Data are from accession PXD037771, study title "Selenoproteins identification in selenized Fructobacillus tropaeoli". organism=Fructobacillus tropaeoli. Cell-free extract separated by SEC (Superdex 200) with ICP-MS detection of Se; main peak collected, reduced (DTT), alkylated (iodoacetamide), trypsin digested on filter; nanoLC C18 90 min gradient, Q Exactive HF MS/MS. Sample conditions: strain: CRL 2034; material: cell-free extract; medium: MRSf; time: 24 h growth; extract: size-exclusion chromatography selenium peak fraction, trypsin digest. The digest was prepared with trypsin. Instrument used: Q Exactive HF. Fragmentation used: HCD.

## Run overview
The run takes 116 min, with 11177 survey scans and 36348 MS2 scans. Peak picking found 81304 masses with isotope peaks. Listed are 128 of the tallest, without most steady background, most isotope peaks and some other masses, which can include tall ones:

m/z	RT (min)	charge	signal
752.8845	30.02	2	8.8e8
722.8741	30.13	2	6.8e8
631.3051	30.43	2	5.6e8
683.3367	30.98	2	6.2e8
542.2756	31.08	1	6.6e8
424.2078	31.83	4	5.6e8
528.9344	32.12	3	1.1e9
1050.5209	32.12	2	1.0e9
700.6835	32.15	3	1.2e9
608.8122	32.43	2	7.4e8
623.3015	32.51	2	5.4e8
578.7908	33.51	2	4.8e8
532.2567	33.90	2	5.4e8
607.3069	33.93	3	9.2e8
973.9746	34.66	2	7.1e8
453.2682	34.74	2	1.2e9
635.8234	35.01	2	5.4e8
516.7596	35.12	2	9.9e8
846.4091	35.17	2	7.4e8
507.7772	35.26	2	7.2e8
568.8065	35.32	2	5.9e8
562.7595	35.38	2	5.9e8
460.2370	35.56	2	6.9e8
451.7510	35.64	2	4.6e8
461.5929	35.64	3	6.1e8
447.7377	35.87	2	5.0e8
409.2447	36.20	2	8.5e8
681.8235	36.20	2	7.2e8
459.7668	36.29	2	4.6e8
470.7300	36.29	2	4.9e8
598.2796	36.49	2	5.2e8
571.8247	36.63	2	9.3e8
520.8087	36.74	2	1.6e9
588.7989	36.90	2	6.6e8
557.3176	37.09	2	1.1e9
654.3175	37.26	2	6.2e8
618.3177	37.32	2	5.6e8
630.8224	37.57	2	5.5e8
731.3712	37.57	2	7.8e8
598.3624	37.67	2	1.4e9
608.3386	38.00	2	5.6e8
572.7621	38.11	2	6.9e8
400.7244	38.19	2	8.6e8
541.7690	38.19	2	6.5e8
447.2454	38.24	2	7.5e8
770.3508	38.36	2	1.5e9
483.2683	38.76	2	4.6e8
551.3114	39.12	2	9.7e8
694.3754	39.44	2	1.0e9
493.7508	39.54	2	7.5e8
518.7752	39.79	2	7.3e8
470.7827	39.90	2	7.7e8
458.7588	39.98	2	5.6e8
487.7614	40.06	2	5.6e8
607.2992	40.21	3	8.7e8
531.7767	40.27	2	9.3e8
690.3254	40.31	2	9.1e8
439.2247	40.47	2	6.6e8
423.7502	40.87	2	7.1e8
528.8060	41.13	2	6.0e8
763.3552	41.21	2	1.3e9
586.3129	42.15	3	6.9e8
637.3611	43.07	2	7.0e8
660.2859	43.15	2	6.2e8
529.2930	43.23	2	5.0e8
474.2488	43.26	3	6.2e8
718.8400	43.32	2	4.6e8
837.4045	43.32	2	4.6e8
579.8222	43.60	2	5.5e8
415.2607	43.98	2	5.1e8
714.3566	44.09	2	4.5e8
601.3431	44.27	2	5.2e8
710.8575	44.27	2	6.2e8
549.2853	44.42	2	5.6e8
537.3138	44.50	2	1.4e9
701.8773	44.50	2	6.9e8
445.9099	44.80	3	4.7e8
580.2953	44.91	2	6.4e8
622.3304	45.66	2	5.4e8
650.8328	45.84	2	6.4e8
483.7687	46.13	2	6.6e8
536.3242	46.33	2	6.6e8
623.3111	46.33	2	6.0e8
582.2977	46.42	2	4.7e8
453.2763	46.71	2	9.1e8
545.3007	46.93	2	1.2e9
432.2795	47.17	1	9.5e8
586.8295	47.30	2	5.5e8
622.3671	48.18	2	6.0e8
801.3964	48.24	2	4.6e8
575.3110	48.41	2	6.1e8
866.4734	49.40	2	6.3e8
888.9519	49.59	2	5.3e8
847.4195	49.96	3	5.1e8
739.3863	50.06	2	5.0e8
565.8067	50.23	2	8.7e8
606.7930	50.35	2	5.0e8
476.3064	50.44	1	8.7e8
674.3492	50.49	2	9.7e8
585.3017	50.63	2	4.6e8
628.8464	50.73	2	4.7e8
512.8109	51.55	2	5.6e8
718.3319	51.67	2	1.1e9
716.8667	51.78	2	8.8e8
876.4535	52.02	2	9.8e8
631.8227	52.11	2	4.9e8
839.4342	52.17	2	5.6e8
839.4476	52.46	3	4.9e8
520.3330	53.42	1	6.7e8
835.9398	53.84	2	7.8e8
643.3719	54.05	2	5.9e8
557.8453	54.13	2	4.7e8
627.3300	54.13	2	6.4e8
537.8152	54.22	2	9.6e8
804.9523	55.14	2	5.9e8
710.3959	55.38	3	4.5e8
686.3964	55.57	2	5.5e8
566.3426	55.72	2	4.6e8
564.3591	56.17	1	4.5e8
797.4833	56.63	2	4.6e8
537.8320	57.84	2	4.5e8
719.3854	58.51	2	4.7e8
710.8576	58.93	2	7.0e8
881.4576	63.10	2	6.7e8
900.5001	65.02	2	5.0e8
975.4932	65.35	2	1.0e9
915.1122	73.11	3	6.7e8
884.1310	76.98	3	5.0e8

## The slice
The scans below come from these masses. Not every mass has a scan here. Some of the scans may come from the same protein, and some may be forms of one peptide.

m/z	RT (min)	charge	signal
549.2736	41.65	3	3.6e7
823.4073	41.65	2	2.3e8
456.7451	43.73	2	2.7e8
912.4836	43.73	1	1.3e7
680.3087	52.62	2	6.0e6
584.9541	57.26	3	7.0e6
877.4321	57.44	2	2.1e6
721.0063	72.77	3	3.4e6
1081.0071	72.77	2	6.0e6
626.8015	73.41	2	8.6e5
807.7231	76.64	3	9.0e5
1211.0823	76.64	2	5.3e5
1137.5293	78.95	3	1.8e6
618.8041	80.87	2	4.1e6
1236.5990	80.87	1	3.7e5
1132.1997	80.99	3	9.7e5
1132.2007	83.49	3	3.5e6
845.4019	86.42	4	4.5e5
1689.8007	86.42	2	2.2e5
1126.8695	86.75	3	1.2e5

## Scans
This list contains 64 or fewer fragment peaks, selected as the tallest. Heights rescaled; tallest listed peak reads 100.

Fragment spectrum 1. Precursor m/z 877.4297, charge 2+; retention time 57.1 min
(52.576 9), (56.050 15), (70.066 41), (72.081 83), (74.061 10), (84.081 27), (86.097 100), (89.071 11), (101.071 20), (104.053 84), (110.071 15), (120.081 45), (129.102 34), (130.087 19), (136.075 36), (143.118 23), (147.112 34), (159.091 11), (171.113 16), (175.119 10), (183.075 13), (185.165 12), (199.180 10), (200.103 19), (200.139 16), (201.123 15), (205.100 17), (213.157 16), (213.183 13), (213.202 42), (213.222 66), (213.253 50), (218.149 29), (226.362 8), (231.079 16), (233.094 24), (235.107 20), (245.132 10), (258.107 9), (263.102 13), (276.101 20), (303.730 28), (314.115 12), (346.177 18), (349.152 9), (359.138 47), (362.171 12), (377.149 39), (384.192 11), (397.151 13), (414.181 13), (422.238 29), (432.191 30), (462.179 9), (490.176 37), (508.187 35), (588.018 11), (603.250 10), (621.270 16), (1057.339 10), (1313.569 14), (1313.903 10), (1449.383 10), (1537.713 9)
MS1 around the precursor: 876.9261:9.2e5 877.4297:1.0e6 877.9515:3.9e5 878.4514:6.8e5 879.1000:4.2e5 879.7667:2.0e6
Fragment matches: immonium V = 72.08; immonium T = 74.06; immonium K-NH3 = 84.08; immonium L/I = 86.10; immonium M = 104.05; immonium H = 110.07; immonium F = 120.08; y1-H2O+ = 129.10; y1-NH3+ = 130.09; y1+ = 147.11; int(IV-CO) = 185.17; y2-H2O+ = 200.14; y2-NH3+ = 201.12; int(MT-CO) = 205.10; int(IV) = 213.16; y2+ = 218.15; int(MT) = 233.09; int(MI) = 245.13; b3+ = 276.10; int(TMI) = 346.18; a4+ = 349.15; b4-H2O+ = 359.14; b4+ = 377.15; y4+ = 422.24; b5-H2O+ = 490.18; b5+ = 508.19; b6+ = 621.27
Top hit: SGMTMIIVTHEMGFAK via the M+1 peak - probable
Source protein: ATPase component (GlnQ) (glnQ, A0A3F3HA98)

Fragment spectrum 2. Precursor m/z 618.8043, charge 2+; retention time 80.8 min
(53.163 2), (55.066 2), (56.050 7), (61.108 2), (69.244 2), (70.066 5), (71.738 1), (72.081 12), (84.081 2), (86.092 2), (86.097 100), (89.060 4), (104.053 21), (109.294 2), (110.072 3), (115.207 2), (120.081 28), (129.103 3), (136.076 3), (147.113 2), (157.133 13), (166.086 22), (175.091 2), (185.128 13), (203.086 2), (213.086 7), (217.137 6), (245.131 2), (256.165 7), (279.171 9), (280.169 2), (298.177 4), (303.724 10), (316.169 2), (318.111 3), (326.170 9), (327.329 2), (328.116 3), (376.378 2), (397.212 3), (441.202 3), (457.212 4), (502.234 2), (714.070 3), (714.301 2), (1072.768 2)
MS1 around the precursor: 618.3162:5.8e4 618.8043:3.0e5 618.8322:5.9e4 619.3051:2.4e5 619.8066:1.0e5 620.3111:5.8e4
Fragment matches: immonium P = 70.07; immonium L/I = 86.10; immonium M = 104.05; immonium F = 120.08; a2+ = 157.13; y1+ = 166.09; int(AM-CO) = 175.09; b2+ = 185.13; int(AM) = 203.09; int(DP) = 213.09; int(IM-CO) = 217.14; int(IM) = 245.13; b3+ = 256.17; y2+ = 279.17; int(LAM) = 316.17; int(AMD) = 318.11; int(PDI) = 326.17; int(DPD) = 328.12; int(PDIM) = 457.21; b5+ = 502.23
Top hit: ALAMDPDIMLF - confident
Source protein: ATPase component (GlnQ) (glnQ, A0A3F3HA98)

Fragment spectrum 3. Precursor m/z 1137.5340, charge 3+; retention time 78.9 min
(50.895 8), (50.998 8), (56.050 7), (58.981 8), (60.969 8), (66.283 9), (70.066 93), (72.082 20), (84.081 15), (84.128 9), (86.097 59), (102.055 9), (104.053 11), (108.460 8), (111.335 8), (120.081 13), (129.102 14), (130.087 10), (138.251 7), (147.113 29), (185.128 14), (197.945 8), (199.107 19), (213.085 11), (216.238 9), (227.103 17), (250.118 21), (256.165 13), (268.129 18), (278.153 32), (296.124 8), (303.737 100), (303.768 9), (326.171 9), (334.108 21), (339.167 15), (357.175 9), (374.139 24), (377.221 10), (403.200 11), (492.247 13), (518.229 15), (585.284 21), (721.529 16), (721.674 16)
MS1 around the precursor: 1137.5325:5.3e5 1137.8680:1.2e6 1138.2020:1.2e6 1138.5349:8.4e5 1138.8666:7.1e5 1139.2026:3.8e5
Fragment matches: immonium P = 70.07; immonium V = 72.08; immonium K-NH3 = 84.08; immonium L/I = 86.10; immonium E = 102.06; immonium M = 104.05; immonium F = 120.08; y1-H2O+ = 129.10; y1-NH3+ = 130.09; y1+ = 147.11; b2+ = 185.13; int(PT) = 199.11; int(DP) = 213.09; int(EP) = 227.10; b3+ = 256.17; y2+ = 278.15; int(PDI) = 326.17; int(AM(ox)D) = 334.11; int(PTSA) = 357.18; int(PEM(ox)) = 374.14; y3+ = 377.22; b4+ = 403.20; y4+ = 492.25; b5+ = 518.23; int(PTSALD) = 585.28
Top hit: ALAM(ox)DPDIMLFDEPTSALDPEM(ox)VGDVLDVMK - possible; else ALAM(ox)DPDIM(ox)LFDEPTSALDPEMVGDVLDVMK - unlikely
Source protein: ATPase component (GlnQ) (glnQ, A0A3F3HA98)

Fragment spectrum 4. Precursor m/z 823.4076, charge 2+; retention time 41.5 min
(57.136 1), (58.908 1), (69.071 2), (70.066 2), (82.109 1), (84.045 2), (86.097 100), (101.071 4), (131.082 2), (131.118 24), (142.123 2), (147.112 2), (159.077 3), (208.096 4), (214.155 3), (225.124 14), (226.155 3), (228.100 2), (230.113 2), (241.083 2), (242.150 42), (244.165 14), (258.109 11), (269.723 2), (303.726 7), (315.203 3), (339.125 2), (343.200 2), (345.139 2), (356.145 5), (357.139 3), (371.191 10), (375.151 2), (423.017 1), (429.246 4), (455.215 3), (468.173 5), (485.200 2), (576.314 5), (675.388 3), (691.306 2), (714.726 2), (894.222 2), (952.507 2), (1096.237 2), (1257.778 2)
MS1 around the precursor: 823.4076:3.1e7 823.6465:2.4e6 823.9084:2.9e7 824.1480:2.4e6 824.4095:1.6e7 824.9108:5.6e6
Fragment matches: immonium P = 70.07; immonium E-H2O = 84.05; immonium L/I = 86.10; immonium Q = 101.07; int(GT-CO) = 131.08; y1+ = 147.11; int(GT) = 159.08; a2+ = 214.16; b2-NH3+ = 225.12; y2-H2O+ = 226.16; int(QE-CO) = 230.11; b2+ = 242.15; y2+ = 244.17; int(QE) = 258.11; y3+ = 315.20; a3+ = 343.20; int(QES) = 345.14; int(PEE) = 356.15; b3+ = 371.19; int(ESGT) = 375.15; y4+ = 429.25; int(PEEV) = 455.22; y5+ = 576.31; y6+ = 675.39
Top hit: IQESGTPEEVFNAPK - confident
Source protein: ATPase component (GlnQ) (glnQ, A0A3F3HA98)

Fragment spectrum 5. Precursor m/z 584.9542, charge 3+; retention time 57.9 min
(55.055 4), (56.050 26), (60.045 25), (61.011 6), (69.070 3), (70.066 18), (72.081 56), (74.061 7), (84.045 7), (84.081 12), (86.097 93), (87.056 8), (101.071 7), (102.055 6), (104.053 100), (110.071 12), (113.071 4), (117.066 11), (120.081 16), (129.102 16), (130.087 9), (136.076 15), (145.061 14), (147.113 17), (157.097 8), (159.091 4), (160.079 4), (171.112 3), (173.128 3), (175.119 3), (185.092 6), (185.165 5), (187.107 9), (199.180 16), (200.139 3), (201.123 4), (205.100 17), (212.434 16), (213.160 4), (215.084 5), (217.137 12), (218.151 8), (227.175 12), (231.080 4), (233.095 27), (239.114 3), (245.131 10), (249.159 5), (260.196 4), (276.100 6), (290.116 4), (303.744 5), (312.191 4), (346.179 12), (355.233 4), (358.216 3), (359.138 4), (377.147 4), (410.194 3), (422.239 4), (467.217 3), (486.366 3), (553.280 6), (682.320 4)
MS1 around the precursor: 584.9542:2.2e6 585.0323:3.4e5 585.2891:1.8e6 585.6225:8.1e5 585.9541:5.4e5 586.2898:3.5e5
Fragment matches: a1+ = 60.05; immonium V = 72.08; y1++ = 74.06; immonium E-H2O = 84.05; immonium K-NH3 = 84.08; immonium L/I = 86.10; immonium E = 102.06; immonium M = 104.05; immonium H = 110.07; a2+ = 117.07; immonium F = 120.08; y1-H2O+ = 129.10; y1-NH3+ = 130.09; b2+ = 145.06; y1+ = 147.11; int(IV-CO) = 185.17; int(II-CO) = 199.18; y2-H2O+ = 200.14; y2-NH3+ = 201.12; int(MT-CO) = 205.10; int(IV) = 213.16; int(MT-H2O) = 215.08; int(MI-CO) = 217.14; y2+ = 218.15; int(II) = 227.18; int(MT) = 233.10; int(TH) = 239.11; int(MI) = 245.13; b3+ = 276.10; int(GMT) = 290.12; int(TMI) = 346.18; int(MII) = 358.22; b4-H2O+ = 359.14; b4+ = 377.15; y7++ = 410.19; y4+ = 422.24; y5+ = 553.28; y6+ = 682.32
Top hit: SGMTMIIVTHEMGFAK - confident
Source protein: ATPase component (GlnQ) (glnQ, A0A3F3HA98)

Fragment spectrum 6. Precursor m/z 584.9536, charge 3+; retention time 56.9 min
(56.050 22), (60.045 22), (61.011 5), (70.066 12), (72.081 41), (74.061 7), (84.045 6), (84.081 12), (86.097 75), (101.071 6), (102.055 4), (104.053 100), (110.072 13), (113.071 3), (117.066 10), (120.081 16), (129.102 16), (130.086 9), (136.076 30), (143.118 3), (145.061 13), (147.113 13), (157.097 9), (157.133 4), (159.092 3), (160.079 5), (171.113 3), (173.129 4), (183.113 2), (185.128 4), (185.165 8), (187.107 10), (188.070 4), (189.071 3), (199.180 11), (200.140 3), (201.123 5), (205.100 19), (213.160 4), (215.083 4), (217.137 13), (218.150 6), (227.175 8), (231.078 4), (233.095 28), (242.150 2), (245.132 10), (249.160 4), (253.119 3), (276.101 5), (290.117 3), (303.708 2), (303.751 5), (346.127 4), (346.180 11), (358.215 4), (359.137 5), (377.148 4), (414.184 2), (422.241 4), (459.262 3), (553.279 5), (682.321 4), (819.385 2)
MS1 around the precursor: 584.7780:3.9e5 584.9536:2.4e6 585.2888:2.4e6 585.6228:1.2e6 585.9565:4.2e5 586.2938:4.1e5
The same precursor as scan 5. Recurring here: scan 5's b3+, b4+, y1+, y1++, y2+, y4+, y5+ and y6+.
Fragment matches: a1+ = 60.05; immonium V = 72.08; y1++ = 74.06; immonium E-H2O = 84.05; immonium K-NH3 = 84.08; immonium L/I = 86.10; immonium E = 102.06; immonium M = 104.05; immonium H = 110.07; a2+ = 117.07; immonium F = 120.08; y1-H2O+ = 129.10; y1-NH3+ = 130.09; b2+ = 145.06; y1+ = 147.11; y3++ = 183.11; int(IV-CO) = 185.17; int(GM) = 189.07; int(II-CO) = 199.18; y2-H2O+ = 200.14; y2-NH3+ = 201.12; int(MT-CO) = 205.10; int(IV) = 213.16; int(MT-H2O) = 215.08; int(MI-CO) = 217.14; y2+ = 218.15; int(II) = 227.18; int(MT) = 233.10; int(MI) = 245.13; b3+ = 276.10; int(GMT) = 290.12; int(TMI) = 346.18; int(MII) = 358.22; b4-H2O+ = 359.14; b4+ = 377.15; y4+ = 422.24; int(TMII) = 459.26; y5+ = 553.28; y6+ = 682.32; y7+ = 819.39
Top hit: SGMTMIIVTHEMGFAK - confident
Source protein: ATPase component (GlnQ) (glnQ, A0A3F3HA98)

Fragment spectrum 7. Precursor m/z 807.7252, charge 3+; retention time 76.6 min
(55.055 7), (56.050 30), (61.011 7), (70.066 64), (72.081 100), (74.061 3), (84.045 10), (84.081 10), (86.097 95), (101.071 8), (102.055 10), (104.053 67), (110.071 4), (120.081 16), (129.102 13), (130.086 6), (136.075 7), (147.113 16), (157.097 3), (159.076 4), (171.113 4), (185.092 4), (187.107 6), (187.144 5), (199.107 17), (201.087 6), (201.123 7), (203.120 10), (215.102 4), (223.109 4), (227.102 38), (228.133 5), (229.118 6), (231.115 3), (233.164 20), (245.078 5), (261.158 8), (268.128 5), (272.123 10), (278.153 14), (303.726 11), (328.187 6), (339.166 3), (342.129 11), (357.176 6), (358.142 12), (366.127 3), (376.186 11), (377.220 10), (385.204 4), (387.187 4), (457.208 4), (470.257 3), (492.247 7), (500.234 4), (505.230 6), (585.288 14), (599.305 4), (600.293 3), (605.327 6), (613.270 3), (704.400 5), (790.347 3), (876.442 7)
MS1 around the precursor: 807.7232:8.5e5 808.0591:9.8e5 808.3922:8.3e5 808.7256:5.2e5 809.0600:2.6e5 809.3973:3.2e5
Fragment matches: immonium P = 70.07; immonium V = 72.08; y1++ = 74.06; immonium E-H2O = 84.05; immonium K-NH3 = 84.08; immonium L/I = 86.10; immonium E = 102.06; immonium M = 104.05; immonium F = 120.08; y1-H2O+ = 129.10; y1-NH3+ = 130.09; y1+ = 147.11; int(VG) = 157.10; int(SA) = 159.08; int(PT-CO) = 171.11; int(DV-CO) = 187.11; int(PT) = 199.11; int(LD-CO) = 201.12; int(MV-CO) = 203.12; int(DV) = 215.10; int(EP) = 227.10; int(LD) = 229.12; int(MV) = 231.12; a2+ = 233.16; int(DE) = 245.08; b2+ = 261.16; int(VGD) = 272.12; y2+ = 278.15; int(DVL) = 328.19; int(DEP) = 342.13; int(PTSA) = 357.18; int(PEM) = 358.14; b3+ = 376.19; y3+ = 377.22; int(GDVL) = 385.20; int(SALD) = 387.19; int(PEMV) = 457.21; int(PTSAL) = 470.26; y4+ = 492.25; b4+ = 505.23; int(PTSALD) = 585.29; y5+ = 605.33; y6+ = 704.40; b7+ = 790.35; y8+ = 876.44
Top hit: LFDEPTSALDPEMVGDVLDVMK - confident
Source protein: ATPase component (GlnQ) (glnQ, A0A3F3HA98)

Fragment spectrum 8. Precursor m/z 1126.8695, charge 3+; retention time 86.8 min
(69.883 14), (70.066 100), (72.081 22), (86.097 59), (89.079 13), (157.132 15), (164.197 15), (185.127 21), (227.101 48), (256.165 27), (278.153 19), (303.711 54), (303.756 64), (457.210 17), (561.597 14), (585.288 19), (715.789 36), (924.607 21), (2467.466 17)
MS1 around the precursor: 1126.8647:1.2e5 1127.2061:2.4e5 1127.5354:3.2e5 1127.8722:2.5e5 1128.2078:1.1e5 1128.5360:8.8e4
Fragment matches: immonium P = 70.07; immonium V = 72.08; immonium L/I = 86.10; a2+ = 157.13; b2+ = 185.13; int(EP) = 227.10; b3+ = 256.17; y2+ = 278.15; int(PDIM) = 457.21; int(PTSALD) = 585.29
Top hit: ALAMDPDIMLFDEPTSALDPEMVGDVLDVMK - possible
Source protein: ATPase component (GlnQ) (glnQ, A0A3F3HA98), if the peptide is right

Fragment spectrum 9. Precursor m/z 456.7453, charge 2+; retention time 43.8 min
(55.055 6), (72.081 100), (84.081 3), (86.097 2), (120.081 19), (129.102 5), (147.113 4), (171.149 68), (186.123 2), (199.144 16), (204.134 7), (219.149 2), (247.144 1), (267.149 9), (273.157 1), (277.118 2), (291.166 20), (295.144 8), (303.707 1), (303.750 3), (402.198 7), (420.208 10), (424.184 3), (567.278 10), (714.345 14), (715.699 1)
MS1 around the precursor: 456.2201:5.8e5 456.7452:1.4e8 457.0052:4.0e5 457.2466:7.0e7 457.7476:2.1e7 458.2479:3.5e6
Fragment matches: immonium V = 72.08; immonium K-NH3 = 84.08; immonium F = 120.08; y1-H2O+ = 129.10; y1+ = 147.11; a2+ = 171.15; y2-H2O+ = 186.12; b2+ = 199.14; y2+ = 204.13; int(VF-CO) = 219.15; int(VF) = 247.14; int(FF-CO) = 267.15; y3-H2O+ = 273.16; int(FE) = 277.12; y3+ = 291.17; int(FF) = 295.14; y4-H2O+ = 402.20; y4+ = 420.21; int(FFE) = 424.18; y5+ = 567.28; y6+ = 714.35
Top hit: VVFFESGK - confident
Source protein: ATPase component (GlnQ) (glnQ, A0A3F3HA98)

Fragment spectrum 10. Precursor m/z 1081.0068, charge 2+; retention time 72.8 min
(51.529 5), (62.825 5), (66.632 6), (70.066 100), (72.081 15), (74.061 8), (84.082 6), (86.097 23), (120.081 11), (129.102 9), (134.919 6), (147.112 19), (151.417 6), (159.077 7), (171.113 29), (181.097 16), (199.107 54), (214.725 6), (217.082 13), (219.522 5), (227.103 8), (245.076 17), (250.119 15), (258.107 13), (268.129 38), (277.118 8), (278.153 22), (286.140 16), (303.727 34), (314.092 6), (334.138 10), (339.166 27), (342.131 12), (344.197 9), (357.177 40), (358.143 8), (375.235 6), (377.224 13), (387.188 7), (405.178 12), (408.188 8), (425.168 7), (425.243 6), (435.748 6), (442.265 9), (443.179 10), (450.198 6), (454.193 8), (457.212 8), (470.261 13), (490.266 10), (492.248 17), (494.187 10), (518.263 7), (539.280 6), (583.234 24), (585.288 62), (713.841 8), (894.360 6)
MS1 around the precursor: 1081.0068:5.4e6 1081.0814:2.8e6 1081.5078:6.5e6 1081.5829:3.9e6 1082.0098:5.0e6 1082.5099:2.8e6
Compared with scan 7, this peptide measures about 260.15 Da lighter. Shared peaks include scan 7's y1+, y2+, y3+ and y4+. Shifted by that mass: that scan's b4+ to 245.08 (b2+ here).
Fragment matches: immonium P = 70.07; immonium V = 72.08; immonium T = 74.06; immonium K-NH3 = 84.08; immonium L/I = 86.10; y1-H2O+ = 129.10; y1+ = 147.11; a2+ = 217.08; b2+ = 245.08; int(PTS-H2O) = 268.13; y2+ = 278.15; int(PTS) = 286.14; b3+ = 342.13; int(PTSA) = 357.18; int(PEM) = 358.14; y3+ = 377.22; int(SALD) = 387.19; b4-H2O+ = 425.17; b4+ = 443.18; int(PEMV) = 457.21; int(PTSAL) = 470.26; y4+ = 492.25; b6-H2O+ = 583.23; int(PTSALD) = 585.29
Top hit: DEPTSALDPEMVGDVLDVMK - probable
Source protein: ATPase component (GlnQ) (glnQ, A0A3F3HA98)

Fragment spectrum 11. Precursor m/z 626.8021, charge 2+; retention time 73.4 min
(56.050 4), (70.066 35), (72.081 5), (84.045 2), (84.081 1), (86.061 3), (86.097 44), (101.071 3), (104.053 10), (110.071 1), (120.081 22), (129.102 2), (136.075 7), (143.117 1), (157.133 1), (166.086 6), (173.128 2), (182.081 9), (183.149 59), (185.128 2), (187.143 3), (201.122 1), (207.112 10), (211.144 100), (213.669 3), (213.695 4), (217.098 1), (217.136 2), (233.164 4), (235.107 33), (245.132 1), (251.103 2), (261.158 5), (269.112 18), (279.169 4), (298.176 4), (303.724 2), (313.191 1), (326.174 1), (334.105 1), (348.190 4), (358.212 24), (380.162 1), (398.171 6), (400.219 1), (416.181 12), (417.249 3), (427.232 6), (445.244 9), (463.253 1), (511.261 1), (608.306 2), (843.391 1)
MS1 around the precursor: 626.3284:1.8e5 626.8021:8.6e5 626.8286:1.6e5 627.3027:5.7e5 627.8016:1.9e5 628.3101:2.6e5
Fragment matches: immonium P = 70.07; immonium L/I = 86.10; immonium M = 104.05; immonium F = 120.08; a2+ = 157.13; y1+ = 166.09; b2+ = 185.13; y2-H2O+ = 261.16; y2+ = 279.17; int(AM(ox)D) = 334.11; b8+ = 843.39
Top hit: ALAM(ox)DPDIMLF - unlikely
Source protein: ATPase component (GlnQ) (glnQ, A0A3F3HA98), if the peptide is right

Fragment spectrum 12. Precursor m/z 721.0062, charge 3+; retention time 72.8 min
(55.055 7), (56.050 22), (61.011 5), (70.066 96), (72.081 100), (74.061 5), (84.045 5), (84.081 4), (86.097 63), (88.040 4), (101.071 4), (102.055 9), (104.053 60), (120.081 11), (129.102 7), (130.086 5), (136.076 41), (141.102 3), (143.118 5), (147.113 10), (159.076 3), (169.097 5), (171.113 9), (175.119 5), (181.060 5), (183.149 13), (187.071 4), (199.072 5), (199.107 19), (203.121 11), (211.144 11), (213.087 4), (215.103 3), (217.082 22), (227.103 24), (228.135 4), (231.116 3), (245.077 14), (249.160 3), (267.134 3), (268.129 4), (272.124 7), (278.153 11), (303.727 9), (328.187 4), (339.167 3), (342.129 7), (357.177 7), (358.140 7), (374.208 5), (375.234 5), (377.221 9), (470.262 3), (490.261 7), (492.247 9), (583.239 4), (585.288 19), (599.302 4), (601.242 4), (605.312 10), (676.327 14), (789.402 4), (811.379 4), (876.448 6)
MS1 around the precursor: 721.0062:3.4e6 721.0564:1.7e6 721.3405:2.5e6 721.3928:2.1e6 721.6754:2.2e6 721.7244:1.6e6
The same neutral mass as scan 10, at another charge and at about the same time. Recurring here: scan 10's b2+, b3+, y1+, y2+, y3+ and y4+.
Fragment matches: immonium P = 70.07; immonium V = 72.08; y1++ = 74.06; immonium E-H2O = 84.05; immonium K-NH3 = 84.08; immonium L/I = 86.10; a1+ = 88.04; immonium E = 102.06; immonium M = 104.05; y1-H2O+ = 129.10; y1-NH3+ = 130.09; y1+ = 147.11; int(SA) = 159.08; int(PT-CO) = 171.11; int(PT) = 199.11; int(MV-CO) = 203.12; int(DP) = 213.09; int(DV) = 215.10; a2+ = 217.08; int(EP) = 227.10; int(MV) = 231.12; b2+ = 245.08; int(VGD) = 272.12; y2+ = 278.15; int(DVL) = 328.19; b3+ = 342.13; int(PTSA) = 357.18; int(PEM) = 358.14; y3+ = 377.22; int(PTSAL) = 470.26; y4+ = 492.25; b6-H2O+ = 583.24; int(PTSALD) = 585.29; b6+ = 601.24; y8+ = 876.45
Top hit: DEPTSALDPEMVGDVLDVMK - likely
Source protein: ATPase component (GlnQ) (glnQ, A0A3F3HA98), if the peptide is right

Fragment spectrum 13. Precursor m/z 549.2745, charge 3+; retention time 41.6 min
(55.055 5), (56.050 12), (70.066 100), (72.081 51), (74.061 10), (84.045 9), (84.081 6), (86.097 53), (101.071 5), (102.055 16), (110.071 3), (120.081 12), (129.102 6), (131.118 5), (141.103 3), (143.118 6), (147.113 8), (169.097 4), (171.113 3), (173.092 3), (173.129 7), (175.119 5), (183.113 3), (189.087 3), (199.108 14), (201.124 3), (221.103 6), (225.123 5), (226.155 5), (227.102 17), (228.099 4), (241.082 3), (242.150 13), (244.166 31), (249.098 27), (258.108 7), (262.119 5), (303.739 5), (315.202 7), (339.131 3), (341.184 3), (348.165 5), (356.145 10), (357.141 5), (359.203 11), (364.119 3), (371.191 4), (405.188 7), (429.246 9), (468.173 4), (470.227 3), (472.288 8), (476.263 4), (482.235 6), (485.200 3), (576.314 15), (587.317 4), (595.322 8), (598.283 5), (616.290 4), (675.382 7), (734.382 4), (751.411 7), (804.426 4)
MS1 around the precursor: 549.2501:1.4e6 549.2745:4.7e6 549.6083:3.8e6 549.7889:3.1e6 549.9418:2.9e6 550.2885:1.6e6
The same neutral mass as scan 4, in a different charge state and at about the same time. Shared peaks include scan 4's b2+, b3+, y1+, y2+, y3+, y4+, y5+ and y6+.
Fragment matches: immonium P = 70.07; immonium V = 72.08; y1++ = 74.06; immonium E-H2O = 84.05; immonium K-NH3 = 84.08; immonium L/I = 86.10; immonium Q = 101.07; immonium E = 102.06; immonium F = 120.08; y1-H2O+ = 129.10; int(AP-CO) = 141.10; y1+ = 147.11; int(AP) = 169.10; int(TP-CO) = 171.11; int(TP) = 199.11; b2-NH3+ = 225.12; y2-H2O+ = 226.16; int(PE) = 227.10; b2+ = 242.15; y2+ = 244.17; int(QE) = 258.11; int(FN) = 262.12; y3+ = 315.20; int(PEE) = 356.15; b3+ = 371.19; y4+ = 429.25; y5+ = 576.31; b6-H2O+ = 598.28; b6+ = 616.29; y6+ = 675.38; y7+ = 804.43
Top hit: IQESGTPEEVFNAPK - confident
Source protein: ATPase component (GlnQ) (glnQ, A0A3F3HA98)

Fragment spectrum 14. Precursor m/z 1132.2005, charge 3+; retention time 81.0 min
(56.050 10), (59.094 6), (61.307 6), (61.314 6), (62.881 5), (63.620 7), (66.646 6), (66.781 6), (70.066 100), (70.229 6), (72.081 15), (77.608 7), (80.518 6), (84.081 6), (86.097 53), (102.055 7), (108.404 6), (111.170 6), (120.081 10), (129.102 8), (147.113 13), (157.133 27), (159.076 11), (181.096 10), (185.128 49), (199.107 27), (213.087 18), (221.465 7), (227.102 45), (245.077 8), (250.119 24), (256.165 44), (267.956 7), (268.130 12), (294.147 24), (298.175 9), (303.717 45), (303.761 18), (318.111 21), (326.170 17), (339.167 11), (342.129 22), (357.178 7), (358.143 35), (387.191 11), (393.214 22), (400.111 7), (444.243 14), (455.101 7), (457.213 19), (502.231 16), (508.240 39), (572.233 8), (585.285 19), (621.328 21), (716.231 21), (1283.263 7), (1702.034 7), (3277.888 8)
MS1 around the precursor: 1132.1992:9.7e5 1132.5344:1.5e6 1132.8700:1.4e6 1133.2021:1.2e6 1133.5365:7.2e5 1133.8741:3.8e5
Relative to scan 2, the neutral mass is about 2157.99 Da heavier. Shared peaks include scan 2's b2+, b3+ and b5+.
Fragment matches: immonium P = 70.07; immonium V = 72.08; immonium K-NH3 = 84.08; immonium L/I = 86.10; immonium E = 102.06; immonium F = 120.08; y1-H2O+ = 129.10; y1+ = 147.11; a2+ = 157.13; int(SA) = 159.08; int(PT-H2O) = 181.10; b2+ = 185.13; int(PT) = 199.11; int(DP) = 213.09; int(EP) = 227.10; int(DE) = 245.08; b3+ = 256.17; y2+ = 294.15; int(AMD) = 318.11; int(PDI) = 326.17; int(DEP) = 342.13; int(PTSA) = 357.18; int(PEM) = 358.14; y3+ = 393.21; y4-CH4SO+ = 444.24; int(PDIM) = 457.21; b5+ = 502.23; y4+ = 508.24; int(PTSALD) = 585.29; y5+ = 621.33
Top hit: ALAMDPDIMLFDEPTSALDPEMVGDVLDVM(ox)K - probable
Source protein: ATPase component (GlnQ) (glnQ, A0A3F3HA98)

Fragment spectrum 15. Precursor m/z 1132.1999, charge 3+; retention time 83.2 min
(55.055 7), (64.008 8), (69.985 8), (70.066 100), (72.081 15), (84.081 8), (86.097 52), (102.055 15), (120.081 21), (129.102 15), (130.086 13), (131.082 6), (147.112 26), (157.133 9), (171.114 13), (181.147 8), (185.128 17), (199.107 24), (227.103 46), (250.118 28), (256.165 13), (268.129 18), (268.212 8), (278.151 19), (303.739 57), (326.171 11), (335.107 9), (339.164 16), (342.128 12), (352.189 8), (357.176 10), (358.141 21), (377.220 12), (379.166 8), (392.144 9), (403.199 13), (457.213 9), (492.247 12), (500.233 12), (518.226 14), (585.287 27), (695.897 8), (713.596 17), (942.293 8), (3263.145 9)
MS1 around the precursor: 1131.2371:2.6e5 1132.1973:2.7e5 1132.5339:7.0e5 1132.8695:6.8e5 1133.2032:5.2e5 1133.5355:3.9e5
Same precursor as scan 14, but 2 min later. A modification may sit on another residue here, which would move the fragments between the two sites. The peaks in common include scan 14's b2+, b3+ and y1+.
Fragment matches: immonium P = 70.07; immonium V = 72.08; immonium K-NH3 = 84.08; immonium L/I = 86.10; immonium E = 102.06; immonium F = 120.08; y1-H2O+ = 129.10; y1-NH3+ = 130.09; y1+ = 147.11; a2+ = 157.13; int(PT-CO) = 171.11; b2+ = 185.13; int(PT) = 199.11; int(EP) = 227.10; b3+ = 256.17; y2+ = 278.15; int(PDI) = 326.17; int(DEP) = 342.13; int(PTSA) = 357.18; int(PEM) = 358.14; y3+ = 377.22; int(FDE) = 392.14; b4+ = 403.20; int(PDIM) = 457.21; y4+ = 492.25; b5+ = 518.23; int(PTSALD) = 585.29
Top hit: ALAM(ox)DPDIMLFDEPTSALDPEMVGDVLDVMK - probable
Source protein: ATPase component (GlnQ) (glnQ, A0A3F3HA98)

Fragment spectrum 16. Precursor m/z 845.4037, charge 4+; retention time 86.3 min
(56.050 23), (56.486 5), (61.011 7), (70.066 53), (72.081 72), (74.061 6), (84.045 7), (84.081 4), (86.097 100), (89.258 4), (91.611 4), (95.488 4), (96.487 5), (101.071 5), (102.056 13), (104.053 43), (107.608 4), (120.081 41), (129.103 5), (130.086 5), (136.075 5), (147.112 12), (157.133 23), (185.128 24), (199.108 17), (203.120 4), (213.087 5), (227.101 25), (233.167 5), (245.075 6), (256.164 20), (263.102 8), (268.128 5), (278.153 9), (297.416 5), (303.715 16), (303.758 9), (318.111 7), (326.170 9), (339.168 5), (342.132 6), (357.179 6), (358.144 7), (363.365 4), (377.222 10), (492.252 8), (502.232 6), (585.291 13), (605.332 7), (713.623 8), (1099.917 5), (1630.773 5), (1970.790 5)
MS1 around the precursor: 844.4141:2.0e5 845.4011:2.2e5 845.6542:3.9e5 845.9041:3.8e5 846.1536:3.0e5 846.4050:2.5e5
Relative to scan 15, the neutral mass is about 15.99 Da lighter. The peaks in common include that scan's b2+, b3+, y1+, y2+, y3+ and y4+. Moved by the same mass: scan 15's b5+ to 502.23.
Fragment matches: immonium P = 70.07; immonium V = 72.08; y1++ = 74.06; immonium E-H2O = 84.05; immonium K-NH3 = 84.08; immonium L/I = 86.10; immonium E = 102.06; immonium M = 104.05; immonium F = 120.08; y1-H2O+ = 129.10; y1-NH3+ = 130.09; y1+ = 147.11; a2+ = 157.13; b2+ = 185.13; int(PT) = 199.11; int(DP) = 213.09; int(EP) = 227.10; int(DE) = 245.08; b3+ = 256.16; int(FD) = 263.10; y2+ = 278.15; int(AMD) = 318.11; int(PDI) = 326.17; int(PTSA) = 357.18; int(PEM) = 358.14; y3+ = 377.22; y4+ = 492.25; b5+ = 502.23; int(PTSALD) = 585.29; y5+ = 605.33
Top hit: ALAMDPDIMLFDEPTSALDPEMVGDVLDVMK - probable
Source protein: ATPase component (GlnQ) (glnQ, A0A3F3HA98)

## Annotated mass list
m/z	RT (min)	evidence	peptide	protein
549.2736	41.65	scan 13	IQESGTPEEVFNAPK	glnQ
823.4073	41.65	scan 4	IQESGTPEEVFNAPK	glnQ
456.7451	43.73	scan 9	VVFFESGK	glnQ
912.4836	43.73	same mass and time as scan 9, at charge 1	VVFFESGK	glnQ
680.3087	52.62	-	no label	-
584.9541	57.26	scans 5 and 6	SGMTMIIVTHEMGFAK	glnQ
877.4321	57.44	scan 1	SGMTMIIVTHEMGFAK via the M+1 peak	glnQ
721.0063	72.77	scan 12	DEPTSALDPEMVGDVLDVMK (uncertain)	glnQ, if the peptide is right
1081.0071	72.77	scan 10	DEPTSALDPEMVGDVLDVMK	glnQ
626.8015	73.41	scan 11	ALAM(ox)DPDIMLF (only a guess)	glnQ, if the peptide is right
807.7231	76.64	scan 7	LFDEPTSALDPEMVGDVLDVMK	glnQ
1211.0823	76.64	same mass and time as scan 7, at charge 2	LFDEPTSALDPEMVGDVLDVMK	glnQ
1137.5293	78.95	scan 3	ALAM(ox)DPDIMLFDEPTSALDPEM(ox)VGDVLDVMK (site uncertain)	glnQ
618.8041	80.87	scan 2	ALAMDPDIMLF	glnQ
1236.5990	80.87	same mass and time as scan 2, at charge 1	ALAMDPDIMLF	glnQ
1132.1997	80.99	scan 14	ALAMDPDIMLFDEPTSALDPEMVGDVLDVM(ox)K	glnQ
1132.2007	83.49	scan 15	ALAM(ox)DPDIMLFDEPTSALDPEMVGDVLDVMK	glnQ
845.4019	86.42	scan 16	ALAMDPDIMLFDEPTSALDPEMVGDVLDVMK	glnQ
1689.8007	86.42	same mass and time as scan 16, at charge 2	ALAMDPDIMLFDEPTSALDPEMVGDVLDVMK	glnQ
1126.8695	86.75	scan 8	ALAMDPDIMLFDEPTSALDPEMVGDVLDVMK (uncertain)	glnQ, if the peptide is right

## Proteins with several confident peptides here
- Scans 1, 2, 3, 4, 5, 6, 7, 9, 10, 13, 14, 15 and 16: 7 peptides of ATPase component (GlnQ) (glnQ, A0A3F3HA98). These scans cover residues 157-187, 192-207 and 213-235 of its 249 residues. Scans 8, 11 and 12 may belong here too.